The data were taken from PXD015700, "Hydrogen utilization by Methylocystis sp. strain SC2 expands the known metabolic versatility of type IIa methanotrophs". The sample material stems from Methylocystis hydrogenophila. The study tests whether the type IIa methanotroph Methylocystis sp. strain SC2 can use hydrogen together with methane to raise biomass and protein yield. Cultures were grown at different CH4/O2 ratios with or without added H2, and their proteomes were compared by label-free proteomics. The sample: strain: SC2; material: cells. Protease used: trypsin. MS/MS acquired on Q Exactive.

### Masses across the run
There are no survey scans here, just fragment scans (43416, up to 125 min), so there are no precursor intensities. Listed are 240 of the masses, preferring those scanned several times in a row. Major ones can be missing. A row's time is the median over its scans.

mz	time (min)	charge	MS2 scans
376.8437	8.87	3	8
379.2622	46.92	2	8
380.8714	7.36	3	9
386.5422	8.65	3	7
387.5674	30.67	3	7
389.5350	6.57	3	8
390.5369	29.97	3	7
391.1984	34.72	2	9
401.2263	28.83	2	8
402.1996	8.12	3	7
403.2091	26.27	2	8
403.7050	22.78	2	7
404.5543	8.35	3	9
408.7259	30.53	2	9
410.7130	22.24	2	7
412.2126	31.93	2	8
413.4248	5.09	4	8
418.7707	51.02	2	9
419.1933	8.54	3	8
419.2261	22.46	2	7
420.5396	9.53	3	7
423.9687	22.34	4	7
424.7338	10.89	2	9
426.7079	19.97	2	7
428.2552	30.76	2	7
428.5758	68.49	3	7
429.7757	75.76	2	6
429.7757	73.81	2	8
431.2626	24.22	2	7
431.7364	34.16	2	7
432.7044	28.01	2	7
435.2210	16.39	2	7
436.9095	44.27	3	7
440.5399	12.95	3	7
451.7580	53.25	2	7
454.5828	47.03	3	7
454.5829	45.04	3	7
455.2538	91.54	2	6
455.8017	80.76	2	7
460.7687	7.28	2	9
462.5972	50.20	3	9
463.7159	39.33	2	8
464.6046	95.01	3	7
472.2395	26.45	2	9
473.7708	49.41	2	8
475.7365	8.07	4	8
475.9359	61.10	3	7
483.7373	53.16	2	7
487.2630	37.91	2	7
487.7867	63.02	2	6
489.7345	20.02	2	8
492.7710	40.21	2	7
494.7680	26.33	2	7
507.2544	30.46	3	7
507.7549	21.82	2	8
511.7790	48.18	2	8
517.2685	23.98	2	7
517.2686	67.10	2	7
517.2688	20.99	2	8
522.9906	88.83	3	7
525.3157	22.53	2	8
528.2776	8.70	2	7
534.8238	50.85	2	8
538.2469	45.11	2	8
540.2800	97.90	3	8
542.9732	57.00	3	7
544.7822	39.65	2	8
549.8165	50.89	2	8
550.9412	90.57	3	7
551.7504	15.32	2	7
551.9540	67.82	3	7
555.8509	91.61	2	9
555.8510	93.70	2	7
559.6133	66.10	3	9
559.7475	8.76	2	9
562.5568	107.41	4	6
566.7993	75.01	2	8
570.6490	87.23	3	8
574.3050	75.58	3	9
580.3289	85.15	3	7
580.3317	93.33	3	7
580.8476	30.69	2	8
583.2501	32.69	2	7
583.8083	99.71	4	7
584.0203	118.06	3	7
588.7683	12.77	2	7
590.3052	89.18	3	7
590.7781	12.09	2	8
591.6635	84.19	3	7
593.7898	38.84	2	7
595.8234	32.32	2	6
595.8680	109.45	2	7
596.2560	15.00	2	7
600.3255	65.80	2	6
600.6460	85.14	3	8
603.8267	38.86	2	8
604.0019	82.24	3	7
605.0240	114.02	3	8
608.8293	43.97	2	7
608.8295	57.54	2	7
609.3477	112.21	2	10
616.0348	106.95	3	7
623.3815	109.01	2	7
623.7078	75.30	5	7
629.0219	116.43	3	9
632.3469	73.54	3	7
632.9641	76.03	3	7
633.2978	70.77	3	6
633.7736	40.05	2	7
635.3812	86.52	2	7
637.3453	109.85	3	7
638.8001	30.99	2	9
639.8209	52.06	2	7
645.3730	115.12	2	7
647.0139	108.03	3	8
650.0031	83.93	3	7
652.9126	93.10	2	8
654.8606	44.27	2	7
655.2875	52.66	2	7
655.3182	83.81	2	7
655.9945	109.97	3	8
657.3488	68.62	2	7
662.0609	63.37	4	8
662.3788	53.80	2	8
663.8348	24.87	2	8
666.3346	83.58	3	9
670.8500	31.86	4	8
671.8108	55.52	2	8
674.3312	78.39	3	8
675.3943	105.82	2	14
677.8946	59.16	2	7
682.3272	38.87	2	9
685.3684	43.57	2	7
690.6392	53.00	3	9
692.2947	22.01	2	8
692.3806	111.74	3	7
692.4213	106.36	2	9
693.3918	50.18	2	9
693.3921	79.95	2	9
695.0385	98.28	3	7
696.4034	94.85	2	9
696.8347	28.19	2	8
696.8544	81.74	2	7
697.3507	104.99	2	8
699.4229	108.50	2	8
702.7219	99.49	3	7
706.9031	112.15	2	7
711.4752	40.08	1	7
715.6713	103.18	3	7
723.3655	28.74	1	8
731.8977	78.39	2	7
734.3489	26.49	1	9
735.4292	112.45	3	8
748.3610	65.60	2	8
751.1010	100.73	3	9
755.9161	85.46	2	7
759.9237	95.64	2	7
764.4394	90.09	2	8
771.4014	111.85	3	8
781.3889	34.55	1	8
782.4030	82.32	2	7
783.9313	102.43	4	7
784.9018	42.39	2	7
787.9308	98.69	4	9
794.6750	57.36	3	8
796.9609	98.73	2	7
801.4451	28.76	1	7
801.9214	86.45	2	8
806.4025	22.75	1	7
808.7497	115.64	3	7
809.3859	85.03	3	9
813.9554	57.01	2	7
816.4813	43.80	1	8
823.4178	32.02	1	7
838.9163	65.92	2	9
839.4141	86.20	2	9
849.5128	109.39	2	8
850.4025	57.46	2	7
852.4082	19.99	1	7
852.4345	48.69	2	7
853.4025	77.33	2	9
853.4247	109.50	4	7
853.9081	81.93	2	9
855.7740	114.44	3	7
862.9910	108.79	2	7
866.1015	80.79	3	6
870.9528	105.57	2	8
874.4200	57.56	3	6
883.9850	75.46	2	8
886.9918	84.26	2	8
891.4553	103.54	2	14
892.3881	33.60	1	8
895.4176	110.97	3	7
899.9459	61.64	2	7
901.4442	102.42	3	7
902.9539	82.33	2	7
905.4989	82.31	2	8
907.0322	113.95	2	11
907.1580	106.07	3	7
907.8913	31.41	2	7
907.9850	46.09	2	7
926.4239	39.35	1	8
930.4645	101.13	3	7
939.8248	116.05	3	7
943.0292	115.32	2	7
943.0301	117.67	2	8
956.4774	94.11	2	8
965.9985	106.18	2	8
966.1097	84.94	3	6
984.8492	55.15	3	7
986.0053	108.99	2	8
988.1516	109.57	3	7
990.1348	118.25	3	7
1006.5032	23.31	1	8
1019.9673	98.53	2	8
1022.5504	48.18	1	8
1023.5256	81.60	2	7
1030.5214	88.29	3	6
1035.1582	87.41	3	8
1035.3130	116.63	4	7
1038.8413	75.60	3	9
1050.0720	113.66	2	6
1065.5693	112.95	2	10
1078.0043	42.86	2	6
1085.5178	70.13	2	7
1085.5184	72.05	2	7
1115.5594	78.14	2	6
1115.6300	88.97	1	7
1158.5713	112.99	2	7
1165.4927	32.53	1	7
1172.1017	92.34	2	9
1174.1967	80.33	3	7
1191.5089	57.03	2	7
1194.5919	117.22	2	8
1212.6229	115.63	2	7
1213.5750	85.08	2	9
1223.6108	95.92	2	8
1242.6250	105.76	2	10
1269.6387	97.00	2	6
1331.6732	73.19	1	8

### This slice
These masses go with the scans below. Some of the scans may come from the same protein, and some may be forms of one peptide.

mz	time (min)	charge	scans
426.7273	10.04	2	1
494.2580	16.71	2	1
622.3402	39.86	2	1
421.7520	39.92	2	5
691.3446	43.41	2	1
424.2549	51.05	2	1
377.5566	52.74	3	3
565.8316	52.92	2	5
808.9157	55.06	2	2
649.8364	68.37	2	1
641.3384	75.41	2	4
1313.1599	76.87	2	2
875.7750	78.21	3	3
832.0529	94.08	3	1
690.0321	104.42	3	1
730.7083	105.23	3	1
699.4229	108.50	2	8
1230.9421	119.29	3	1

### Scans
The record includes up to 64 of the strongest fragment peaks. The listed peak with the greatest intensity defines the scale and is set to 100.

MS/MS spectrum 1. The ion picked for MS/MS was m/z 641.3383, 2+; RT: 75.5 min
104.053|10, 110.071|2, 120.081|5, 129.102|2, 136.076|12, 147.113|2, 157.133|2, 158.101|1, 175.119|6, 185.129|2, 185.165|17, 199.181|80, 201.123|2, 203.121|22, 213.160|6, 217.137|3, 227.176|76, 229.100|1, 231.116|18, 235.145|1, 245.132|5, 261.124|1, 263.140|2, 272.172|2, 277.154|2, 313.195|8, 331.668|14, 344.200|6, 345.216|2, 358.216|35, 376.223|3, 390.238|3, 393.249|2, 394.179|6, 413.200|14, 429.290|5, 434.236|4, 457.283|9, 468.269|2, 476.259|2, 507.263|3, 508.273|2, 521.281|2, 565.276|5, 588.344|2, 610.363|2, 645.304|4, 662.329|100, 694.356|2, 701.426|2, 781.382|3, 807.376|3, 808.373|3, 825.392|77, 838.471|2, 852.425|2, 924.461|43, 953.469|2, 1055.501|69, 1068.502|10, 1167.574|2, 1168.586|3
Putative peptide: LIMVYPMTTGR (confidence 0.99)
Interpreted peaks: {"104.053": "imm(M)", "136.076": "imm(Y)", "175.119": "y1", "199.181": "a2", "203.121": "internal MV-CO", "217.137": "internal IM-CO", "227.176": "b2", "229.100": "internal PM", "231.116": "internal MV", "235.145": "internal VY-CO", "245.132": "internal IM", "261.124": "internal YP", "263.140": "internal VY", "331.668": "y6++", "344.200": "internal IMV", "358.216": "b3", "394.179": "internal MVY", "413.200": "y7++", "429.290": "a4", "434.236": "y4", "457.283": "b4", "507.263": "internal IMVY", "565.276": "y5", "645.304": "y6-NH3", "662.329": "y6", "807.376": "y7-H2O", "808.373": "y7-NH3", "825.392": "y7", "924.461": "y8", "1055.501": "y9", "1168.586": "y10"}

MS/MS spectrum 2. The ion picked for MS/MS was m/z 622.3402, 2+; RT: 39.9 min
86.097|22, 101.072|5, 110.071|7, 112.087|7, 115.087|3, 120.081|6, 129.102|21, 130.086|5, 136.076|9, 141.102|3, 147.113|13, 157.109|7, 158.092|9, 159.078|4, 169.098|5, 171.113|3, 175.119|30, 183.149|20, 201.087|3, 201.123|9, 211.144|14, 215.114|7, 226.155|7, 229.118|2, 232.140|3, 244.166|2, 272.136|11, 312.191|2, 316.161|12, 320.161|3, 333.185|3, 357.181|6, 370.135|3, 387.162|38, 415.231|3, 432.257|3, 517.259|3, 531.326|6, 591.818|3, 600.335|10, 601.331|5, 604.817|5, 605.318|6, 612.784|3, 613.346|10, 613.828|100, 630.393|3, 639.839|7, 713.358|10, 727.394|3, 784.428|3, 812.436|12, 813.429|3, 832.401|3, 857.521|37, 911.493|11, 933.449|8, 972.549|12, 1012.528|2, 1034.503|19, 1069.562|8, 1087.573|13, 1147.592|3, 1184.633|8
Putative peptide: RDDLNVVVTGR (confidence 0.99)
Interpreted peaks: {"86.097": "imm(L/I)", "112.087": "imm(R-NH3)", "157.109": "y1-H2O", "158.092": "y1-NH3", "159.078": "internal TG", "175.119": "y1", "201.123": "internal VT", "215.114": "y2-NH3", "229.118": "internal DL", "232.140": "y2", "272.136": "b2", "316.161": "y3-NH3", "333.185": "y3", "357.181": "b6++", "370.135": "b3-NH3", "387.162": "b3", "415.231": "y4-NH3", "432.257": "y4", "531.326": "y5", "613.828": "precursor-NH3++", "630.393": "y6", "713.358": "b6", "857.521": "y8", "911.493": "b8", "972.549": "y9", "1069.562": "b10", "1087.573": "y10"}

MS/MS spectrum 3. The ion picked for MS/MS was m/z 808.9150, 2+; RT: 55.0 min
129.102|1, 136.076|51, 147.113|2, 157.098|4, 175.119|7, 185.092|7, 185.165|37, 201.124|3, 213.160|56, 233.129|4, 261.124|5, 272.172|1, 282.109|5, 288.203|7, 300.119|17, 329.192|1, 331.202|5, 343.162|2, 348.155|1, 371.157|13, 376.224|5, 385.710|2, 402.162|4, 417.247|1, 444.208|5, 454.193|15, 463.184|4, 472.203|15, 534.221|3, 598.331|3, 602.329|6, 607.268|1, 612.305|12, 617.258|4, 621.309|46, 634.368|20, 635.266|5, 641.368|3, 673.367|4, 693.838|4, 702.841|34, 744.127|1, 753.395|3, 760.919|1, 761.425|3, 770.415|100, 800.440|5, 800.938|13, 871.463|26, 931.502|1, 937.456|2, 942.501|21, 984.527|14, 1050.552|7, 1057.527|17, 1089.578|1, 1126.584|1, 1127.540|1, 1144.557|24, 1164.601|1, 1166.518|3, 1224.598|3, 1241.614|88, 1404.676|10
Putative peptide: VLYPSDATPAGQELR (confidence 0.99)
Interpreted peaks: {"136.076": "imm(Y)", "157.098": "internal PS-CO", "175.119": "y1", "185.092": "internal PS", "185.165": "a2", "213.160": "b2", "233.129": "internal YP-CO", "261.124": "internal YP", "282.109": "internal PSD-H2O", "288.203": "y2", "300.119": "internal PSD", "348.155": "internal YPS", "371.157": "internal PSDA", "376.224": "b3", "385.710": "y7++", "417.247": "y3", "463.184": "internal YPSD", "472.203": "internal PSDAT", "602.329": "y5", "612.305": "y12-H2O++", "621.309": "y12++", "673.367": "y6", "693.838": "y13-H2O++", "702.841": "y13++", "753.395": "y7-NH3", "770.415": "y7", "871.463": "y8", "942.501": "y9", "1057.527": "y10", "1127.540": "y11-NH3", "1144.557": "y11", "1241.614": "y12", "1404.676": "y13"}

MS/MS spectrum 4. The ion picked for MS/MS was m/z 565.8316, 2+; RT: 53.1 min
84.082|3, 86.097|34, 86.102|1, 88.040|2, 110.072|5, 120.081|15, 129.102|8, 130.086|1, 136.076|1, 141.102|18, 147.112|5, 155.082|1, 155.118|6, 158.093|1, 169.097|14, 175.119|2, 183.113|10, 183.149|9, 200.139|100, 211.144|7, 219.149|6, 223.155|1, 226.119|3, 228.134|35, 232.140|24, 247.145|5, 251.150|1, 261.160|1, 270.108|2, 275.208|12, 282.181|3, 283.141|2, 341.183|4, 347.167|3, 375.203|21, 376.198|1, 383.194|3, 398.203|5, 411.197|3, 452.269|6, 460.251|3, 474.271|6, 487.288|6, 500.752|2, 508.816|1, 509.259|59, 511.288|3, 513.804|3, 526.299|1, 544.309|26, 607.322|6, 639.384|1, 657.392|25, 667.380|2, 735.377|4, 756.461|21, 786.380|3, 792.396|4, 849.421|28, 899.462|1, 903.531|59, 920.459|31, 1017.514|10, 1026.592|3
Putative peptide: NIFVIGPDKK (confidence 0.99)
Interpreted peaks: {"84.082": "imm(K-NH3)", "86.097": "imm(L/I)", "88.040": "imm(D)", "120.081": "imm(F)", "129.102": "y1-H2O", "130.086": "y1-NH3", "147.112": "y1", "155.082": "internal GP", "200.139": "a2", "219.149": "internal FV-CO", "228.134": "b2", "247.145": "internal FV", "261.160": "internal IF", "270.108": "internal GPD", "275.208": "y2", "341.183": "internal PDK", "375.203": "b3", "383.194": "internal IGPD", "398.203": "internal GPDK", "452.269": "y8++", "474.271": "b4", "487.288": "y4", "508.816": "y9++", "526.299": "y5-H2O", "544.309": "y5", "639.384": "y6-H2O", "657.392": "y6", "756.461": "y7", "903.531": "y8"}

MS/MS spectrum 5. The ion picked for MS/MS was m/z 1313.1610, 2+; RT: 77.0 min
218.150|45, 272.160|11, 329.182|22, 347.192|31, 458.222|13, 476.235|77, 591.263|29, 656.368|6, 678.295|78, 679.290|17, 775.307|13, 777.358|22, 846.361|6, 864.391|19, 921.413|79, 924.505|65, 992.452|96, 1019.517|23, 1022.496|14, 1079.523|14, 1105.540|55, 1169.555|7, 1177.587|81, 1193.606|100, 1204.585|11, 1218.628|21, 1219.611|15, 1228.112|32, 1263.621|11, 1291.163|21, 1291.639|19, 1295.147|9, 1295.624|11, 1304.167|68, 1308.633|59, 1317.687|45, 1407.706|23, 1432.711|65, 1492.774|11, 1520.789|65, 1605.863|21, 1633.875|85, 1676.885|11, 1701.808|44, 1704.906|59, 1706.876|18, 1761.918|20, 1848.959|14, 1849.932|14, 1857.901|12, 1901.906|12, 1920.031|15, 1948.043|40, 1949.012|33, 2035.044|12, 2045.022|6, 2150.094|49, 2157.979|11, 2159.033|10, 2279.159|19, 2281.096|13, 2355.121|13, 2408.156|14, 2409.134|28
Putative peptide: VATPVNWRPGDDVIIAGSVSDEEAK (confidence 0.99)
Interpreted peaks: {"218.150": "y2", "272.160": "b3", "329.182": "y3-H2O", "347.192": "y3", "458.222": "y4-H2O", "476.235": "y4", "591.263": "y5", "678.295": "y6", "777.358": "y7", "864.391": "y8", "921.413": "y9", "924.505": "b8", "992.452": "y10", "1022.496": "y19++", "1079.523": "y20++", "1105.540": "y11", "1177.587": "y22++", "1193.606": "b11", "1204.585": "b23++", "1218.628": "y12", "1219.611": "y23-NH3++", "1228.112": "y23++", "1263.621": "y24++", "1304.167": "precursor-H2O++", "1308.633": "b12", "1317.687": "y13", "1407.706": "b13", "1432.711": "y14", "1520.789": "b14", "1633.875": "b15", "1701.808": "y17", "1704.906": "b16", "1761.918": "b17", "1848.959": "b18", "1857.901": "y18", "1920.031": "a19", "1948.043": "b19", "2035.044": "b20", "2150.094": "b21", "2279.159": "b22", "2408.156": "b23"}

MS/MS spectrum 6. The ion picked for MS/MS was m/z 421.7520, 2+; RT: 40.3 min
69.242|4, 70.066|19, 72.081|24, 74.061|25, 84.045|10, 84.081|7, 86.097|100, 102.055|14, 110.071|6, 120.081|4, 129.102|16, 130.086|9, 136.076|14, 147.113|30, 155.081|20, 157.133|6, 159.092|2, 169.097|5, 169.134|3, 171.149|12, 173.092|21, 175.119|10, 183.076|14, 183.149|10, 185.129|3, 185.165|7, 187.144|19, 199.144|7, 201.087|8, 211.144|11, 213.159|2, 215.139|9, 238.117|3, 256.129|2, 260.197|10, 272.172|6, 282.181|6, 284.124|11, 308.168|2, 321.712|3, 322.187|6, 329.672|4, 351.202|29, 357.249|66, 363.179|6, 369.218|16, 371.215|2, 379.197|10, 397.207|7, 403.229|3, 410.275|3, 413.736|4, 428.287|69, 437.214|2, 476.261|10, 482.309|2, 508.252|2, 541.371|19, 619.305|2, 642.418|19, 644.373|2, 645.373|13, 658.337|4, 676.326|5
Putative peptide: EATLAPLK (confidence 0.99)
Interpreted peaks: {"70.066": "imm(P)", "74.061": "imm(T)", "84.045": "imm(E-H2O)", "84.081": "imm(K-NH3)", "86.097": "imm(L/I)", "102.055": "a1", "129.102": "y1-H2O", "130.086": "y1-NH3", "147.113": "y1", "157.133": "internal LA-CO", "169.097": "internal AP", "173.092": "a2", "183.076": "b2-H2O", "183.149": "internal PL-CO", "185.129": "internal LA", "187.144": "internal TL-CO", "201.087": "b2", "211.144": "internal PL", "215.139": "internal TL", "260.197": "y2", "282.181": "internal LAP", "284.124": "b3-H2O", "321.712": "y6++", "357.249": "y3", "397.207": "b4-H2O", "410.275": "y4-H2O", "428.287": "y4", "541.371": "y5", "642.418": "y6"}

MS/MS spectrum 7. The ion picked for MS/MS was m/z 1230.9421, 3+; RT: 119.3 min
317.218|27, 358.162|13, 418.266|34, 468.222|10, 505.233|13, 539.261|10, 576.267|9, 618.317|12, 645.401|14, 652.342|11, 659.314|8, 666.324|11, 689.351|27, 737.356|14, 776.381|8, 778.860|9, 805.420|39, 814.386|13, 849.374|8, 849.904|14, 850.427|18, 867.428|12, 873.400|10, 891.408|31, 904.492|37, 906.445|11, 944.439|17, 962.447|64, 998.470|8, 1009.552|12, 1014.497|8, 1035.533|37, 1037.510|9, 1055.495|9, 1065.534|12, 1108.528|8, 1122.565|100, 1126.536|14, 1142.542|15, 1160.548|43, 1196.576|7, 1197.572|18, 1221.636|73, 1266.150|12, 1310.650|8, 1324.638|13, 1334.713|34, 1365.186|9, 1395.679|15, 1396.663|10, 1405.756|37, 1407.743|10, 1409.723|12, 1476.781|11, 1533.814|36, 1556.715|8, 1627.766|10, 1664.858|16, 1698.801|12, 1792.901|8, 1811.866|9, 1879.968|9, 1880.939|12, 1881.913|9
Putative peptide: FLDELASDAPTPGGGGAAALSGAMGAALVSMVC[Carbamidomethyl]NLTIGK (confidence 0.99)
Interpreted peaks: {"317.218": "y3", "358.162": "internal LDE", "418.266": "y4", "505.233": "b4", "618.317": "b5", "645.401": "y6", "689.351": "b6", "776.381": "b7", "805.420": "y7", "873.400": "b8-H2O", "891.408": "b8", "904.492": "y8", "944.439": "b9-H2O", "962.447": "b9", "1035.533": "y9", "1122.565": "y10", "1142.542": "b11-H2O", "1160.548": "b11", "1221.636": "y11", "1266.150": "y28++", "1334.713": "y12", "1365.186": "y30++", "1405.756": "y13", "1476.781": "y14", "1533.814": "y15", "1556.715": "b17", "1627.766": "b18", "1664.858": "y16", "1698.801": "b19", "1792.901": "y18", "1811.866": "b20", "1879.968": "y19"}

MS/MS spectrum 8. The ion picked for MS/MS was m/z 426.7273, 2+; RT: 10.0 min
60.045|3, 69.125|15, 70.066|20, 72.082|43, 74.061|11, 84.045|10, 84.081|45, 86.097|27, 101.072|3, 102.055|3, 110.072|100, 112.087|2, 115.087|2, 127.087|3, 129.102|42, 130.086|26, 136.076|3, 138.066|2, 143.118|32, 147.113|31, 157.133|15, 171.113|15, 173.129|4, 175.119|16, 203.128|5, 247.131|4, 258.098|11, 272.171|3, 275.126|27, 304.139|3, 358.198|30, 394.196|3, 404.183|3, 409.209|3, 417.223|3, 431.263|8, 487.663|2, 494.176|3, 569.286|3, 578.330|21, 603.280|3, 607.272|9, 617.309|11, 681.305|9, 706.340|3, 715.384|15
Putative peptide: HHFGAGVK (confidence 0.99)
Interpreted peaks: {"72.082": "imm(V)", "84.081": "imm(K-NH3)", "110.072": "imm(H)", "129.102": "y1-H2O", "130.086": "y1-NH3", "147.113": "y1", "247.131": "a2", "275.126": "b2", "304.139": "b6++", "358.198": "y7++", "394.196": "a3", "404.183": "b3-H2O", "431.263": "y5", "578.330": "y6", "607.272": "b6", "706.340": "b7", "715.384": "y7"}

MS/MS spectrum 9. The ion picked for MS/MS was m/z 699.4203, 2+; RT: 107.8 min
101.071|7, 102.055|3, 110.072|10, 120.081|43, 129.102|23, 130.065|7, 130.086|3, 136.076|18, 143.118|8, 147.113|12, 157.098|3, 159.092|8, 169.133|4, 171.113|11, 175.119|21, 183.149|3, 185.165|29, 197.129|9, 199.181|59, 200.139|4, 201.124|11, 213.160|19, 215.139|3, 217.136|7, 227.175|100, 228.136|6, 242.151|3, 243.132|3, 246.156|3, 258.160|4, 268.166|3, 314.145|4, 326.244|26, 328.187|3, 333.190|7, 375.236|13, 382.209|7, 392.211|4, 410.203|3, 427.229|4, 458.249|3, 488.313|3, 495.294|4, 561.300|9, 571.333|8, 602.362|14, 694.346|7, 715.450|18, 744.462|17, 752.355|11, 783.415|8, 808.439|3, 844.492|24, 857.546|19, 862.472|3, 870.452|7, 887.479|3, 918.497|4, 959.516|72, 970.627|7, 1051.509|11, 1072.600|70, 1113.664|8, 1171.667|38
Putative peptide: LLVLDELNISLR (confidence 0.99)
Interpreted peaks: {"102.055": "imm(E)", "175.119": "y1", "185.165": "internal LV-CO", "199.181": "a2", "200.139": "internal LN-CO", "201.124": "internal IS", "213.160": "internal LV", "215.139": "internal EL-CO", "227.175": "b2", "228.136": "internal LN", "243.132": "internal EL", "326.244": "b3", "328.187": "internal VLD", "375.236": "y3", "602.362": "y5", "715.450": "y6", "844.492": "y7", "959.516": "y8", "1072.600": "y9", "1171.667": "y10"}

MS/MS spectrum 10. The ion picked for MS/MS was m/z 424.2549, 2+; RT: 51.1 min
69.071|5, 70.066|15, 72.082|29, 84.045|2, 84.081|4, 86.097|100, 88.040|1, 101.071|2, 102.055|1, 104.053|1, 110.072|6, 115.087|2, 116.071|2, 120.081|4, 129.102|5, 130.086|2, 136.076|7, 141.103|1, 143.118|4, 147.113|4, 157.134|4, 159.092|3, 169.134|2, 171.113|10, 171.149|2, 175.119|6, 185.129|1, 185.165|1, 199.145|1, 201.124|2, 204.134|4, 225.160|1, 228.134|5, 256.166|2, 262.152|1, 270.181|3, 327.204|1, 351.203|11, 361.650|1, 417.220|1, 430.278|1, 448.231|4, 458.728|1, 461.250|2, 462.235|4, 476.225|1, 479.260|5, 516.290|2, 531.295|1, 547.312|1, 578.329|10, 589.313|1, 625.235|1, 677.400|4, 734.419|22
Putative peptide: IGVVQFGK (confidence 0.99)
Interpreted peaks: {"72.082": "imm(V)", "84.045": "imm(Q-NH3)", "84.081": "imm(K-NH3)", "86.097": "imm(L/I)", "101.071": "imm(Q)", "120.081": "imm(F)", "129.102": "y1-H2O", "130.086": "y1-NH3", "143.118": "a2", "147.113": "y1", "171.113": "b2", "171.149": "internal VV-CO", "199.145": "internal VV", "204.134": "y2", "228.134": "internal VQ", "256.166": "internal GVV", "270.181": "b3", "327.204": "internal VVQ", "351.203": "y3", "461.250": "y4-H2O", "462.235": "y4-NH3", "479.260": "y4", "578.329": "y5", "677.400": "y6", "734.419": "y7"}

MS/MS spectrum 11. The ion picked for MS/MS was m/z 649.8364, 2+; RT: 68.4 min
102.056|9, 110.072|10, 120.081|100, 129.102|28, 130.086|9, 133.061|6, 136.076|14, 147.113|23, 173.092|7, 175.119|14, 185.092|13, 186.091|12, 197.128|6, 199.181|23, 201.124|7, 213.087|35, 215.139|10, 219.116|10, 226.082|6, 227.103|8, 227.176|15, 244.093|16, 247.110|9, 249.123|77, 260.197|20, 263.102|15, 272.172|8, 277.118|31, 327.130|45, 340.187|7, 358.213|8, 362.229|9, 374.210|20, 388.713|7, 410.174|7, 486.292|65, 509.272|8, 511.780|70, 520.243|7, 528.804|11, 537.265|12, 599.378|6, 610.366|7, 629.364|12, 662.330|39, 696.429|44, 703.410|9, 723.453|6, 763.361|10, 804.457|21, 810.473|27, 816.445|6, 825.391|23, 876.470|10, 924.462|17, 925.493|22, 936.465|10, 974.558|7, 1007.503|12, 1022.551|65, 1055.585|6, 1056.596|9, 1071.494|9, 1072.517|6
Putative peptide: LIM[Oxidation]VYPMTTGR picked at isotope +1 (confidence 0.85); or another sequence or form (confidence 0.15)
Interpreted peaks: {"136.076": "imm(Y)", "175.119": "y1", "199.181": "a2", "227.176": "b2", "374.210": "b3", "662.330": "y6", "825.391": "y7", "924.462": "y8", "1007.503": "y9-CH4SO", "1071.494": "y9"}

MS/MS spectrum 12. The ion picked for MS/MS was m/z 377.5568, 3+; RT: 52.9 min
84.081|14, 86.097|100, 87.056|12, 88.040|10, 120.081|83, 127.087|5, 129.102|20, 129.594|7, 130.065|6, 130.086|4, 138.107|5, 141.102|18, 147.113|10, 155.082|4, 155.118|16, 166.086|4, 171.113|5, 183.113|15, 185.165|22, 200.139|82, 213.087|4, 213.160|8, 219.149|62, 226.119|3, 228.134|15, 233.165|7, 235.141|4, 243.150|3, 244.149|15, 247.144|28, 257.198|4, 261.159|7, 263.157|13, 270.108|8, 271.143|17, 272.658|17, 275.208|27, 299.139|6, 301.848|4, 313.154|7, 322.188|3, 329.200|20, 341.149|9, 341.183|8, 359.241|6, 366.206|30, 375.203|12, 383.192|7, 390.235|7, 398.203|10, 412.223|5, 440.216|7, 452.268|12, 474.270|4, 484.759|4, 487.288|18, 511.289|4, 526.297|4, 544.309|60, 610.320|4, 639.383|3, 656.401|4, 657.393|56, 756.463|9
Same neutral mass as scan 4, in a different charge state and at about the same time. Shared peaks include that scan's b4, y1, y2, y4, y5, y6, y7 and y8++.
Putative peptide: NIFVIGPDKK (confidence 0.99)
Interpreted peaks: {"84.081": "imm(K-NH3)", "86.097": "imm(L/I)", "87.056": "a1", "88.040": "imm(D)", "120.081": "imm(F)", "127.087": "internal GP-CO", "129.102": "y1-H2O", "129.594": "y2-NH3++", "130.086": "y1-NH3", "138.107": "y2++", "147.113": "y1", "155.082": "internal GP", "171.113": "internal IG", "185.165": "internal VI-CO", "200.139": "a2", "213.087": "internal PD", "213.160": "internal VI", "219.149": "internal FV-CO", "228.134": "b2", "233.165": "internal IF-CO", "235.141": "y4-H2O++", "244.149": "y4++", "247.144": "internal FV", "257.198": "y2-H2O", "261.159": "internal IF", "270.108": "internal GPD", "272.658": "y5++", "275.208": "y2", "301.848": "y8+++", "329.200": "y6++", "341.183": "internal PDK", "375.203": "b3", "383.192": "internal IGPD", "390.235": "y3", "398.203": "internal GPDK", "452.268": "y8++", "474.270": "b4", "487.288": "y4", "526.297": "y5-H2O", "544.309": "y5", "639.383": "y6-H2O", "657.393": "y6", "756.463": "y7"}

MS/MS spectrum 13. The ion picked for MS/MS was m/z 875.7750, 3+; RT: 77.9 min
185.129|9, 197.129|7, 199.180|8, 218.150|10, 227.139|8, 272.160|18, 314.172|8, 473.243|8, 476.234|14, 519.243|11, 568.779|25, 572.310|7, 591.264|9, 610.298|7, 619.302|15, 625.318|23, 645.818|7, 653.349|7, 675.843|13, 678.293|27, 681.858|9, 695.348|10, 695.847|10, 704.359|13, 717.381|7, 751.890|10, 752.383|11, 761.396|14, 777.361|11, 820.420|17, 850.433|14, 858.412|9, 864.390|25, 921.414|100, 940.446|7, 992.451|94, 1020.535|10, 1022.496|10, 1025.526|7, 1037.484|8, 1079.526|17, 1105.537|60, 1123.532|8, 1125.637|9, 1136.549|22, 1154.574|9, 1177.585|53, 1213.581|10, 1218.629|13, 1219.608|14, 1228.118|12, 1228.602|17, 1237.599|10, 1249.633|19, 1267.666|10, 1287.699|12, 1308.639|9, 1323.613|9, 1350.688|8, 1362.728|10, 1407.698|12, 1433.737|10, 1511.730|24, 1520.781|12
Same neutral mass as scan 5, in a different charge state. The peaks in common include scan 5's y8, y9, y10, y11, y12, y19++, y20++ and y22++.
Putative peptide: VATPVNWRPGDDVIIAGSVSDEEAK (confidence 0.99)
Interpreted peaks: {"185.129": "internal IA", "197.129": "internal PV", "218.150": "y2", "272.160": "b3", "476.234": "y4", "591.264": "y5", "645.818": "b12-H2O++", "653.349": "internal PVNWR", "678.293": "y6", "695.348": "b13-H2O++", "695.847": "b13-NH3++", "704.359": "b13++", "751.890": "b14-H2O++", "752.383": "b14-NH3++", "777.361": "y7", "864.390": "y8", "921.414": "y9", "992.451": "y10", "1022.496": "y19++", "1079.526": "y20++", "1105.537": "y11", "1177.585": "y22++", "1218.629": "y12", "1308.639": "b12", "1407.698": "b13", "1520.781": "b14"}

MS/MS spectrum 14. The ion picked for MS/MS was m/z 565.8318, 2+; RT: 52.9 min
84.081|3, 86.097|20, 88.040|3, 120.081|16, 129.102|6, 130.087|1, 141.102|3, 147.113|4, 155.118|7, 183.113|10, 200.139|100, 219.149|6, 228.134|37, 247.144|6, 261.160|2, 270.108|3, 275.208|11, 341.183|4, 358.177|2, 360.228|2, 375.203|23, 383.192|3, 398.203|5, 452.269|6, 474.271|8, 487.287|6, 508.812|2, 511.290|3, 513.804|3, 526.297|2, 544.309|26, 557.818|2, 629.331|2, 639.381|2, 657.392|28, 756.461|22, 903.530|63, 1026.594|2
Same precursor as scan 4 and at about the same time. Recurring here: scan 4's y2, y4, y5, y6, y7, y8, y8++ and y9++.
Putative peptide: NIFVIGPDKK (confidence 0.99)
Interpreted peaks: {"84.081": "imm(K-NH3)", "86.097": "imm(L/I)", "88.040": "imm(D)", "120.081": "imm(F)", "129.102": "y1-H2O", "130.087": "y1-NH3", "147.113": "y1", "200.139": "a2", "219.149": "internal FV-CO", "228.134": "b2", "247.144": "internal FV", "261.160": "internal IF", "270.108": "internal GPD", "275.208": "y2", "341.183": "internal PDK", "358.177": "b3-NH3", "360.228": "internal IFV", "375.203": "b3", "383.192": "internal IGPD", "398.203": "internal GPDK", "452.269": "y8++", "474.271": "b4", "487.287": "y4", "508.812": "y9++", "526.297": "y5-H2O", "544.309": "y5", "639.381": "y6-H2O", "657.392": "y6", "756.461": "y7", "903.530": "y8"}

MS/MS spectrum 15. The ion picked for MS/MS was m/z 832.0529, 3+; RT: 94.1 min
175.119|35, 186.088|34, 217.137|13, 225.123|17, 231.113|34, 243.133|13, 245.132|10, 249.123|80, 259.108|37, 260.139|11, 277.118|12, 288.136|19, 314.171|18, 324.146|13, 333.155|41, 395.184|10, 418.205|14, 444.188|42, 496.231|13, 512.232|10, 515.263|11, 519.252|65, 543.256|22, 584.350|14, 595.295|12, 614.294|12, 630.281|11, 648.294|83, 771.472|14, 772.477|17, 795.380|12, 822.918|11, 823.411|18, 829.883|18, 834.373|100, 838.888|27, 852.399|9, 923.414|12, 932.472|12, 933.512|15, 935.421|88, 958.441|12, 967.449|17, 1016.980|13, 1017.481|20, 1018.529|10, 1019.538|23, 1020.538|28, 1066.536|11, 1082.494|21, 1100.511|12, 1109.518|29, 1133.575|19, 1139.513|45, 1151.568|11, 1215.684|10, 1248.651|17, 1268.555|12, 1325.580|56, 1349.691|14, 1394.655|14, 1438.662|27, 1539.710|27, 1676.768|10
Putative peptide: EFGQVAWHTLGEGFTWETQDR (confidence 0.99)
Interpreted peaks: {"175.119": "y1", "186.088": "internal GQ", "249.123": "a2", "259.108": "b2-H2O", "260.139": "internal TW-CO", "277.118": "b2", "288.136": "internal TW", "324.146": "internal WH", "333.155": "internal FGQ", "395.184": "internal AWH", "418.205": "y3", "444.188": "b4-H2O", "496.231": "internal AWHT", "519.252": "y4", "543.256": "b5-H2O", "614.294": "b6-H2O", "630.281": "y5-H2O", "648.294": "y5", "829.883": "y14-H2O++", "834.373": "y6", "838.888": "y14++", "923.414": "y15-NH3++", "935.421": "y7", "958.441": "y16-H2O++", "967.449": "y16++", "1016.980": "y17++", "1017.481": "y17++ iso1", "1082.494": "y8", "1100.511": "y19-H2O++", "1109.518": "y19++", "1139.513": "y9", "1151.568": "b10-H2O", "1268.555": "y10", "1325.580": "y11", "1394.655": "b13-H2O", "1438.662": "y12", "1539.710": "y13", "1676.768": "y14"}

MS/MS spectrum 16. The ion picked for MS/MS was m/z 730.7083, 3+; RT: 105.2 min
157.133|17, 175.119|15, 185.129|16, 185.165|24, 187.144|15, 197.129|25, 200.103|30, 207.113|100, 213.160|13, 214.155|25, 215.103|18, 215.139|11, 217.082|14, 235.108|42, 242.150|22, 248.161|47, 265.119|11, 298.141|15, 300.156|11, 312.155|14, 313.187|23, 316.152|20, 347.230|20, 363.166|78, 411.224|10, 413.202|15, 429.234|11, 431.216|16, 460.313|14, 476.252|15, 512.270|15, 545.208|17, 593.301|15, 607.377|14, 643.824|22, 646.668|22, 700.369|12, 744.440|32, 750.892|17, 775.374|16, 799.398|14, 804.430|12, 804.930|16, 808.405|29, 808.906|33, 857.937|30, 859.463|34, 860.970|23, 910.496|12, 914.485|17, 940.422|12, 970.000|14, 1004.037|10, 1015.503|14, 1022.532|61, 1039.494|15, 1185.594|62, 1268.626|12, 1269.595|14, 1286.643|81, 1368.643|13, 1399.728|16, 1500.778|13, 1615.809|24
Putative peptide: YAQLVDTLTYYDHFLVTK (confidence 0.99)
Interpreted peaks: {"185.165": "internal LV-CO", "187.144": "internal TL-CO", "197.129": "internal TL-H2O", "200.103": "internal AQ", "207.113": "a2", "213.160": "internal LV", "214.155": "internal QL-CO", "215.103": "internal VD", "215.139": "internal TL", "217.082": "internal DT", "235.108": "b2", "242.150": "internal QL", "248.161": "y2", "265.119": "internal TY", "298.141": "internal VDT-H2O", "313.187": "internal AQL", "316.152": "internal VDT", "347.230": "y3", "363.166": "b3", "429.234": "internal LVDT", "431.216": "internal DTLT", "460.313": "y4", "476.252": "b4", "593.301": "y9++", "607.377": "y5", "643.824": "y10++", "700.369": "y11++", "744.440": "y6", "750.892": "y12++", "799.398": "y13-H2O++", "808.405": "y13++", "808.906": "y13++ iso1", "857.937": "y14++", "859.463": "y7", "914.485": "y15++", "970.000": "y16-NH3++", "1022.532": "y8", "1185.594": "y9", "1268.626": "y10-H2O", "1286.643": "y10", "1399.728": "y11", "1500.778": "y12", "1615.809": "y13"}

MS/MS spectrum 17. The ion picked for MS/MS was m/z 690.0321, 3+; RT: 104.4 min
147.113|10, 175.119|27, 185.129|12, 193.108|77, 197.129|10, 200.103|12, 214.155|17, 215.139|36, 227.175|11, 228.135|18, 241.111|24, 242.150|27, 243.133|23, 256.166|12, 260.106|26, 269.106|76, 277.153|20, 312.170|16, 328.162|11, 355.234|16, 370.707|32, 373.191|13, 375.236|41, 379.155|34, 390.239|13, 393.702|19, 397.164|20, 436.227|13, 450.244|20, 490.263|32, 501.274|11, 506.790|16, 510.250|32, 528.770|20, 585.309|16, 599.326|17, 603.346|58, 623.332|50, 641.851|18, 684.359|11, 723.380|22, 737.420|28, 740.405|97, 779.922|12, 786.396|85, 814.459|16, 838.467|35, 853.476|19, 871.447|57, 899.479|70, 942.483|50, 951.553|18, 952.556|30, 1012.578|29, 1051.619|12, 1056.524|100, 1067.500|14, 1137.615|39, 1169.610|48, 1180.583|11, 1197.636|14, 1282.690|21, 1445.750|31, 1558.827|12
Putative peptide: no confident match

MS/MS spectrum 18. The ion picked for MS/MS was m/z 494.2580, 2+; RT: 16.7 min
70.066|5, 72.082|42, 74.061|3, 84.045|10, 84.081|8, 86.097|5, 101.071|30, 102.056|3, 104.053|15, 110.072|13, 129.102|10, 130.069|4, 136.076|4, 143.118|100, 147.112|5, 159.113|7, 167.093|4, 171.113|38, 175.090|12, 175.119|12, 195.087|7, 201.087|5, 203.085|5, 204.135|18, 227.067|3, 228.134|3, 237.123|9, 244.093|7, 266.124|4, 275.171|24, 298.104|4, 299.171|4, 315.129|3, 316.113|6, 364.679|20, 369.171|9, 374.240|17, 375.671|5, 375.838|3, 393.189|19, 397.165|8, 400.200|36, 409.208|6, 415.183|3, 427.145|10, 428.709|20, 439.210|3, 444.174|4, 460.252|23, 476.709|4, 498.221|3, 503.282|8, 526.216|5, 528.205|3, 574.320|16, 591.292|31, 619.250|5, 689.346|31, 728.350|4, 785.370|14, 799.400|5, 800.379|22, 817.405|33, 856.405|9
Putative peptide: AVQDAEVAGK (confidence 0.99)
Interpreted peaks: {"72.082": "imm(V)", "84.045": "imm(E-H2O)", "84.081": "imm(K-NH3)", "101.071": "imm(Q)", "102.056": "imm(E)", "129.102": "y1-H2O", "143.118": "a2", "147.112": "y1", "171.113": "b2", "201.087": "internal AE", "204.135": "y2", "228.134": "internal VQ", "244.093": "internal QD", "275.171": "y3", "298.104": "internal DAE-H2O", "299.171": "b3", "315.129": "internal QDA", "316.113": "internal DAE", "374.240": "y4", "400.200": "y8-H2O++", "409.208": "y8++", "415.183": "internal DAEV", "444.174": "internal QDAE", "503.282": "y5", "574.320": "y6", "689.346": "y7", "799.400": "y8-H2O", "800.379": "y8-NH3", "817.405": "y8"}

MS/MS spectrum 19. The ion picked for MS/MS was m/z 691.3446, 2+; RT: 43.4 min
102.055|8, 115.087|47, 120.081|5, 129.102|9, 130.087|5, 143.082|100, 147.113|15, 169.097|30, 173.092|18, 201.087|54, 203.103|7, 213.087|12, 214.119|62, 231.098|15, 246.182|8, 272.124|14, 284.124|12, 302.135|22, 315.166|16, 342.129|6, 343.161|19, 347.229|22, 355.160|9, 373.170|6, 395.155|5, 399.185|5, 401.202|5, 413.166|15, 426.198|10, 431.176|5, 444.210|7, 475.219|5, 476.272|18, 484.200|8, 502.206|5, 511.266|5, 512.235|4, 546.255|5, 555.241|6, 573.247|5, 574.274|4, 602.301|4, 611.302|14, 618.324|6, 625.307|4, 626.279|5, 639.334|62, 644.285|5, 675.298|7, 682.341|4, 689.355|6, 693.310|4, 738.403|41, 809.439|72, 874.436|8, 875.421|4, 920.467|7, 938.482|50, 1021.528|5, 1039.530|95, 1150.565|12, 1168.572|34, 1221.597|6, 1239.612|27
Putative peptide: AAAETEAVYETVK (confidence 0.99)
Interpreted peaks: {"102.055": "imm(E)", "115.087": "a2", "129.102": "y1-H2O", "130.087": "y1-NH3", "143.082": "b2", "147.113": "y1", "173.092": "internal AE-CO", "201.087": "internal AE", "203.103": "internal ET-CO", "213.087": "internal ET-H2O", "214.119": "b3", "231.098": "internal ET", "246.182": "y2", "272.124": "internal AAE", "284.124": "internal AET-H2O", "302.135": "internal AET", "315.166": "a4", "343.161": "b4", "347.229": "y3", "373.170": "internal AAET", "401.202": "internal TEAV", "426.198": "b5-H2O", "431.176": "internal AETE", "444.210": "b5", "476.272": "y4", "511.266": "y9-H2O++", "555.241": "b6-H2O", "573.247": "b6", "611.302": "y11-H2O++", "626.279": "b7-H2O", "639.334": "y5", "644.285": "b7", "682.341": "precursor-H2O++", "738.403": "y6", "809.439": "y7", "920.467": "y8-H2O", "938.482": "y8", "1021.528": "y9-H2O", "1039.530": "y9", "1150.565": "y10-H2O", "1168.572": "y10", "1221.597": "y11-H2O", "1239.612": "y11"}

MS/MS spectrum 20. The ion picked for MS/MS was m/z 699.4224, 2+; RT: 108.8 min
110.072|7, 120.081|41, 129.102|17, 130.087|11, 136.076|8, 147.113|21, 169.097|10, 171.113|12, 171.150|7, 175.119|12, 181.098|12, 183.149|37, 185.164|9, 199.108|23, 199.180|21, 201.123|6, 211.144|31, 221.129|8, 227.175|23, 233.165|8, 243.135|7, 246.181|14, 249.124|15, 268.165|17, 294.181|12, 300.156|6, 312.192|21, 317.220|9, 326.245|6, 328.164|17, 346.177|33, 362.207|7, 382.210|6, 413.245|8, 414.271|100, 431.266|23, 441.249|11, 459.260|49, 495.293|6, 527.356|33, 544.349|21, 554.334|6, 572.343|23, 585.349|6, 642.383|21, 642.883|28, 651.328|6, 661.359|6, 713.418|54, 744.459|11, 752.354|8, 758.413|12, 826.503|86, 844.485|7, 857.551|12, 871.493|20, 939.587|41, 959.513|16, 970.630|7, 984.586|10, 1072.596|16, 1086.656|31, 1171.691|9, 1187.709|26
Same precursor as scan 9. Shared peaks include scan 9's b2, b3, y1, y7, y8, y9 and y10.
Putative peptide: LLVLDELNISLR (confidence 0.90)
Interpreted peaks: {"175.119": "y1", "199.180": "a2", "227.175": "b2", "326.245": "b3", "642.883": "y11++", "844.485": "y7", "959.513": "y8", "1072.596": "y9", "1171.691": "y10"}

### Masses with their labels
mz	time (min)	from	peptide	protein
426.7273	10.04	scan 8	HHFGAGVK	cobO
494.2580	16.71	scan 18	AVQDAEVAGK	cobO
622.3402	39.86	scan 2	RDDLNVVVTGR	cobO
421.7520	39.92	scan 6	EATLAPLK	Methenyltetrahydrofolate cyclohydrolase (A0A3G8M8M7)
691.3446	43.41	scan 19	AAAETEAVYETVK	Methenyltetrahydrofolate cyclohydrolase (A0A3G8M8M7)
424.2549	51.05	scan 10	IGVVQFGK	cobO
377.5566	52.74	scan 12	NIFVIGPDKK	Peroxiredoxin (A0ABX6EE89)
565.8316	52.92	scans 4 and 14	NIFVIGPDKK	Peroxiredoxin (A0ABX6EE89)
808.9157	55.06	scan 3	VLYPSDATPAGQELR	Alpha-1,4 glucan phosphorylase (A0A9W6GQF8)
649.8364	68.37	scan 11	LIM[Oxidation]VYPMTTGR picked at isotope +1	Peroxiredoxin (A0ABX6EE89)
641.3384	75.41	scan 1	LIMVYPMTTGR	Peroxiredoxin (A0ABX6EE89)
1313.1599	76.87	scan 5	VATPVNWRPGDDVIIAGSVSDEEAK	Peroxiredoxin (A0ABX6EE89)
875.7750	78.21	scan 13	VATPVNWRPGDDVIIAGSVSDEEAK	Peroxiredoxin (A0ABX6EE89)
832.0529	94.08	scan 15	EFGQVAWHTLGEGFTWETQDR	cobO
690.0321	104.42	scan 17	unknown	-
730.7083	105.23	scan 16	YAQLVDTLTYYDHFLVTK	Alpha-1,4 glucan phosphorylase (A0A9W6GQF8)
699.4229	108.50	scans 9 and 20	LLVLDELNISLR	cobO
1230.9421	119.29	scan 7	FLDELASDAPTPGGGGAAALSGAMGAALVSMVC[Carbamidomethyl]NLTIGK	Methenyltetrahydrofolate cyclohydrolase (A0A3G8M8M7)

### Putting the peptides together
- Scans 1, 4, 5, 11, 12, 13 and 14: 3 peptides of Peroxiredoxin (F7D13_02415, A0ABX6EE89, Methylocystis rosea). These scans cover residues 132-141, 144-154 and 174-198 of its 219 residues.
- Scans 2, 8, 9, 10, 15, 18 and 20: 6 peptides of Corrinoid adenosyltransferase (cobO, A0A3G8M976, Methylocystis rosea). These scans cover residues 19-28, 64-71, 92-112, 137-148, 165-175 and 196-203 of its 210 residues.
- Scans 3 and 16: 2 peptides of Alpha-1,4 glucan phosphorylase (LMG27198_00300, A0A9W6GQF8, Methylocystis echinoides). These scans cover residues 271-285 and 743-760 of its 814 residues.
- Scans 6, 7 and 19: 3 peptides of Methenyltetrahydrofolate cyclohydrolase (EHO51_12205, A0A3G8M8M7, Methylocystis rosea). These scans cover residues 11-49, 114-121 and 193-205 of its 210 residues.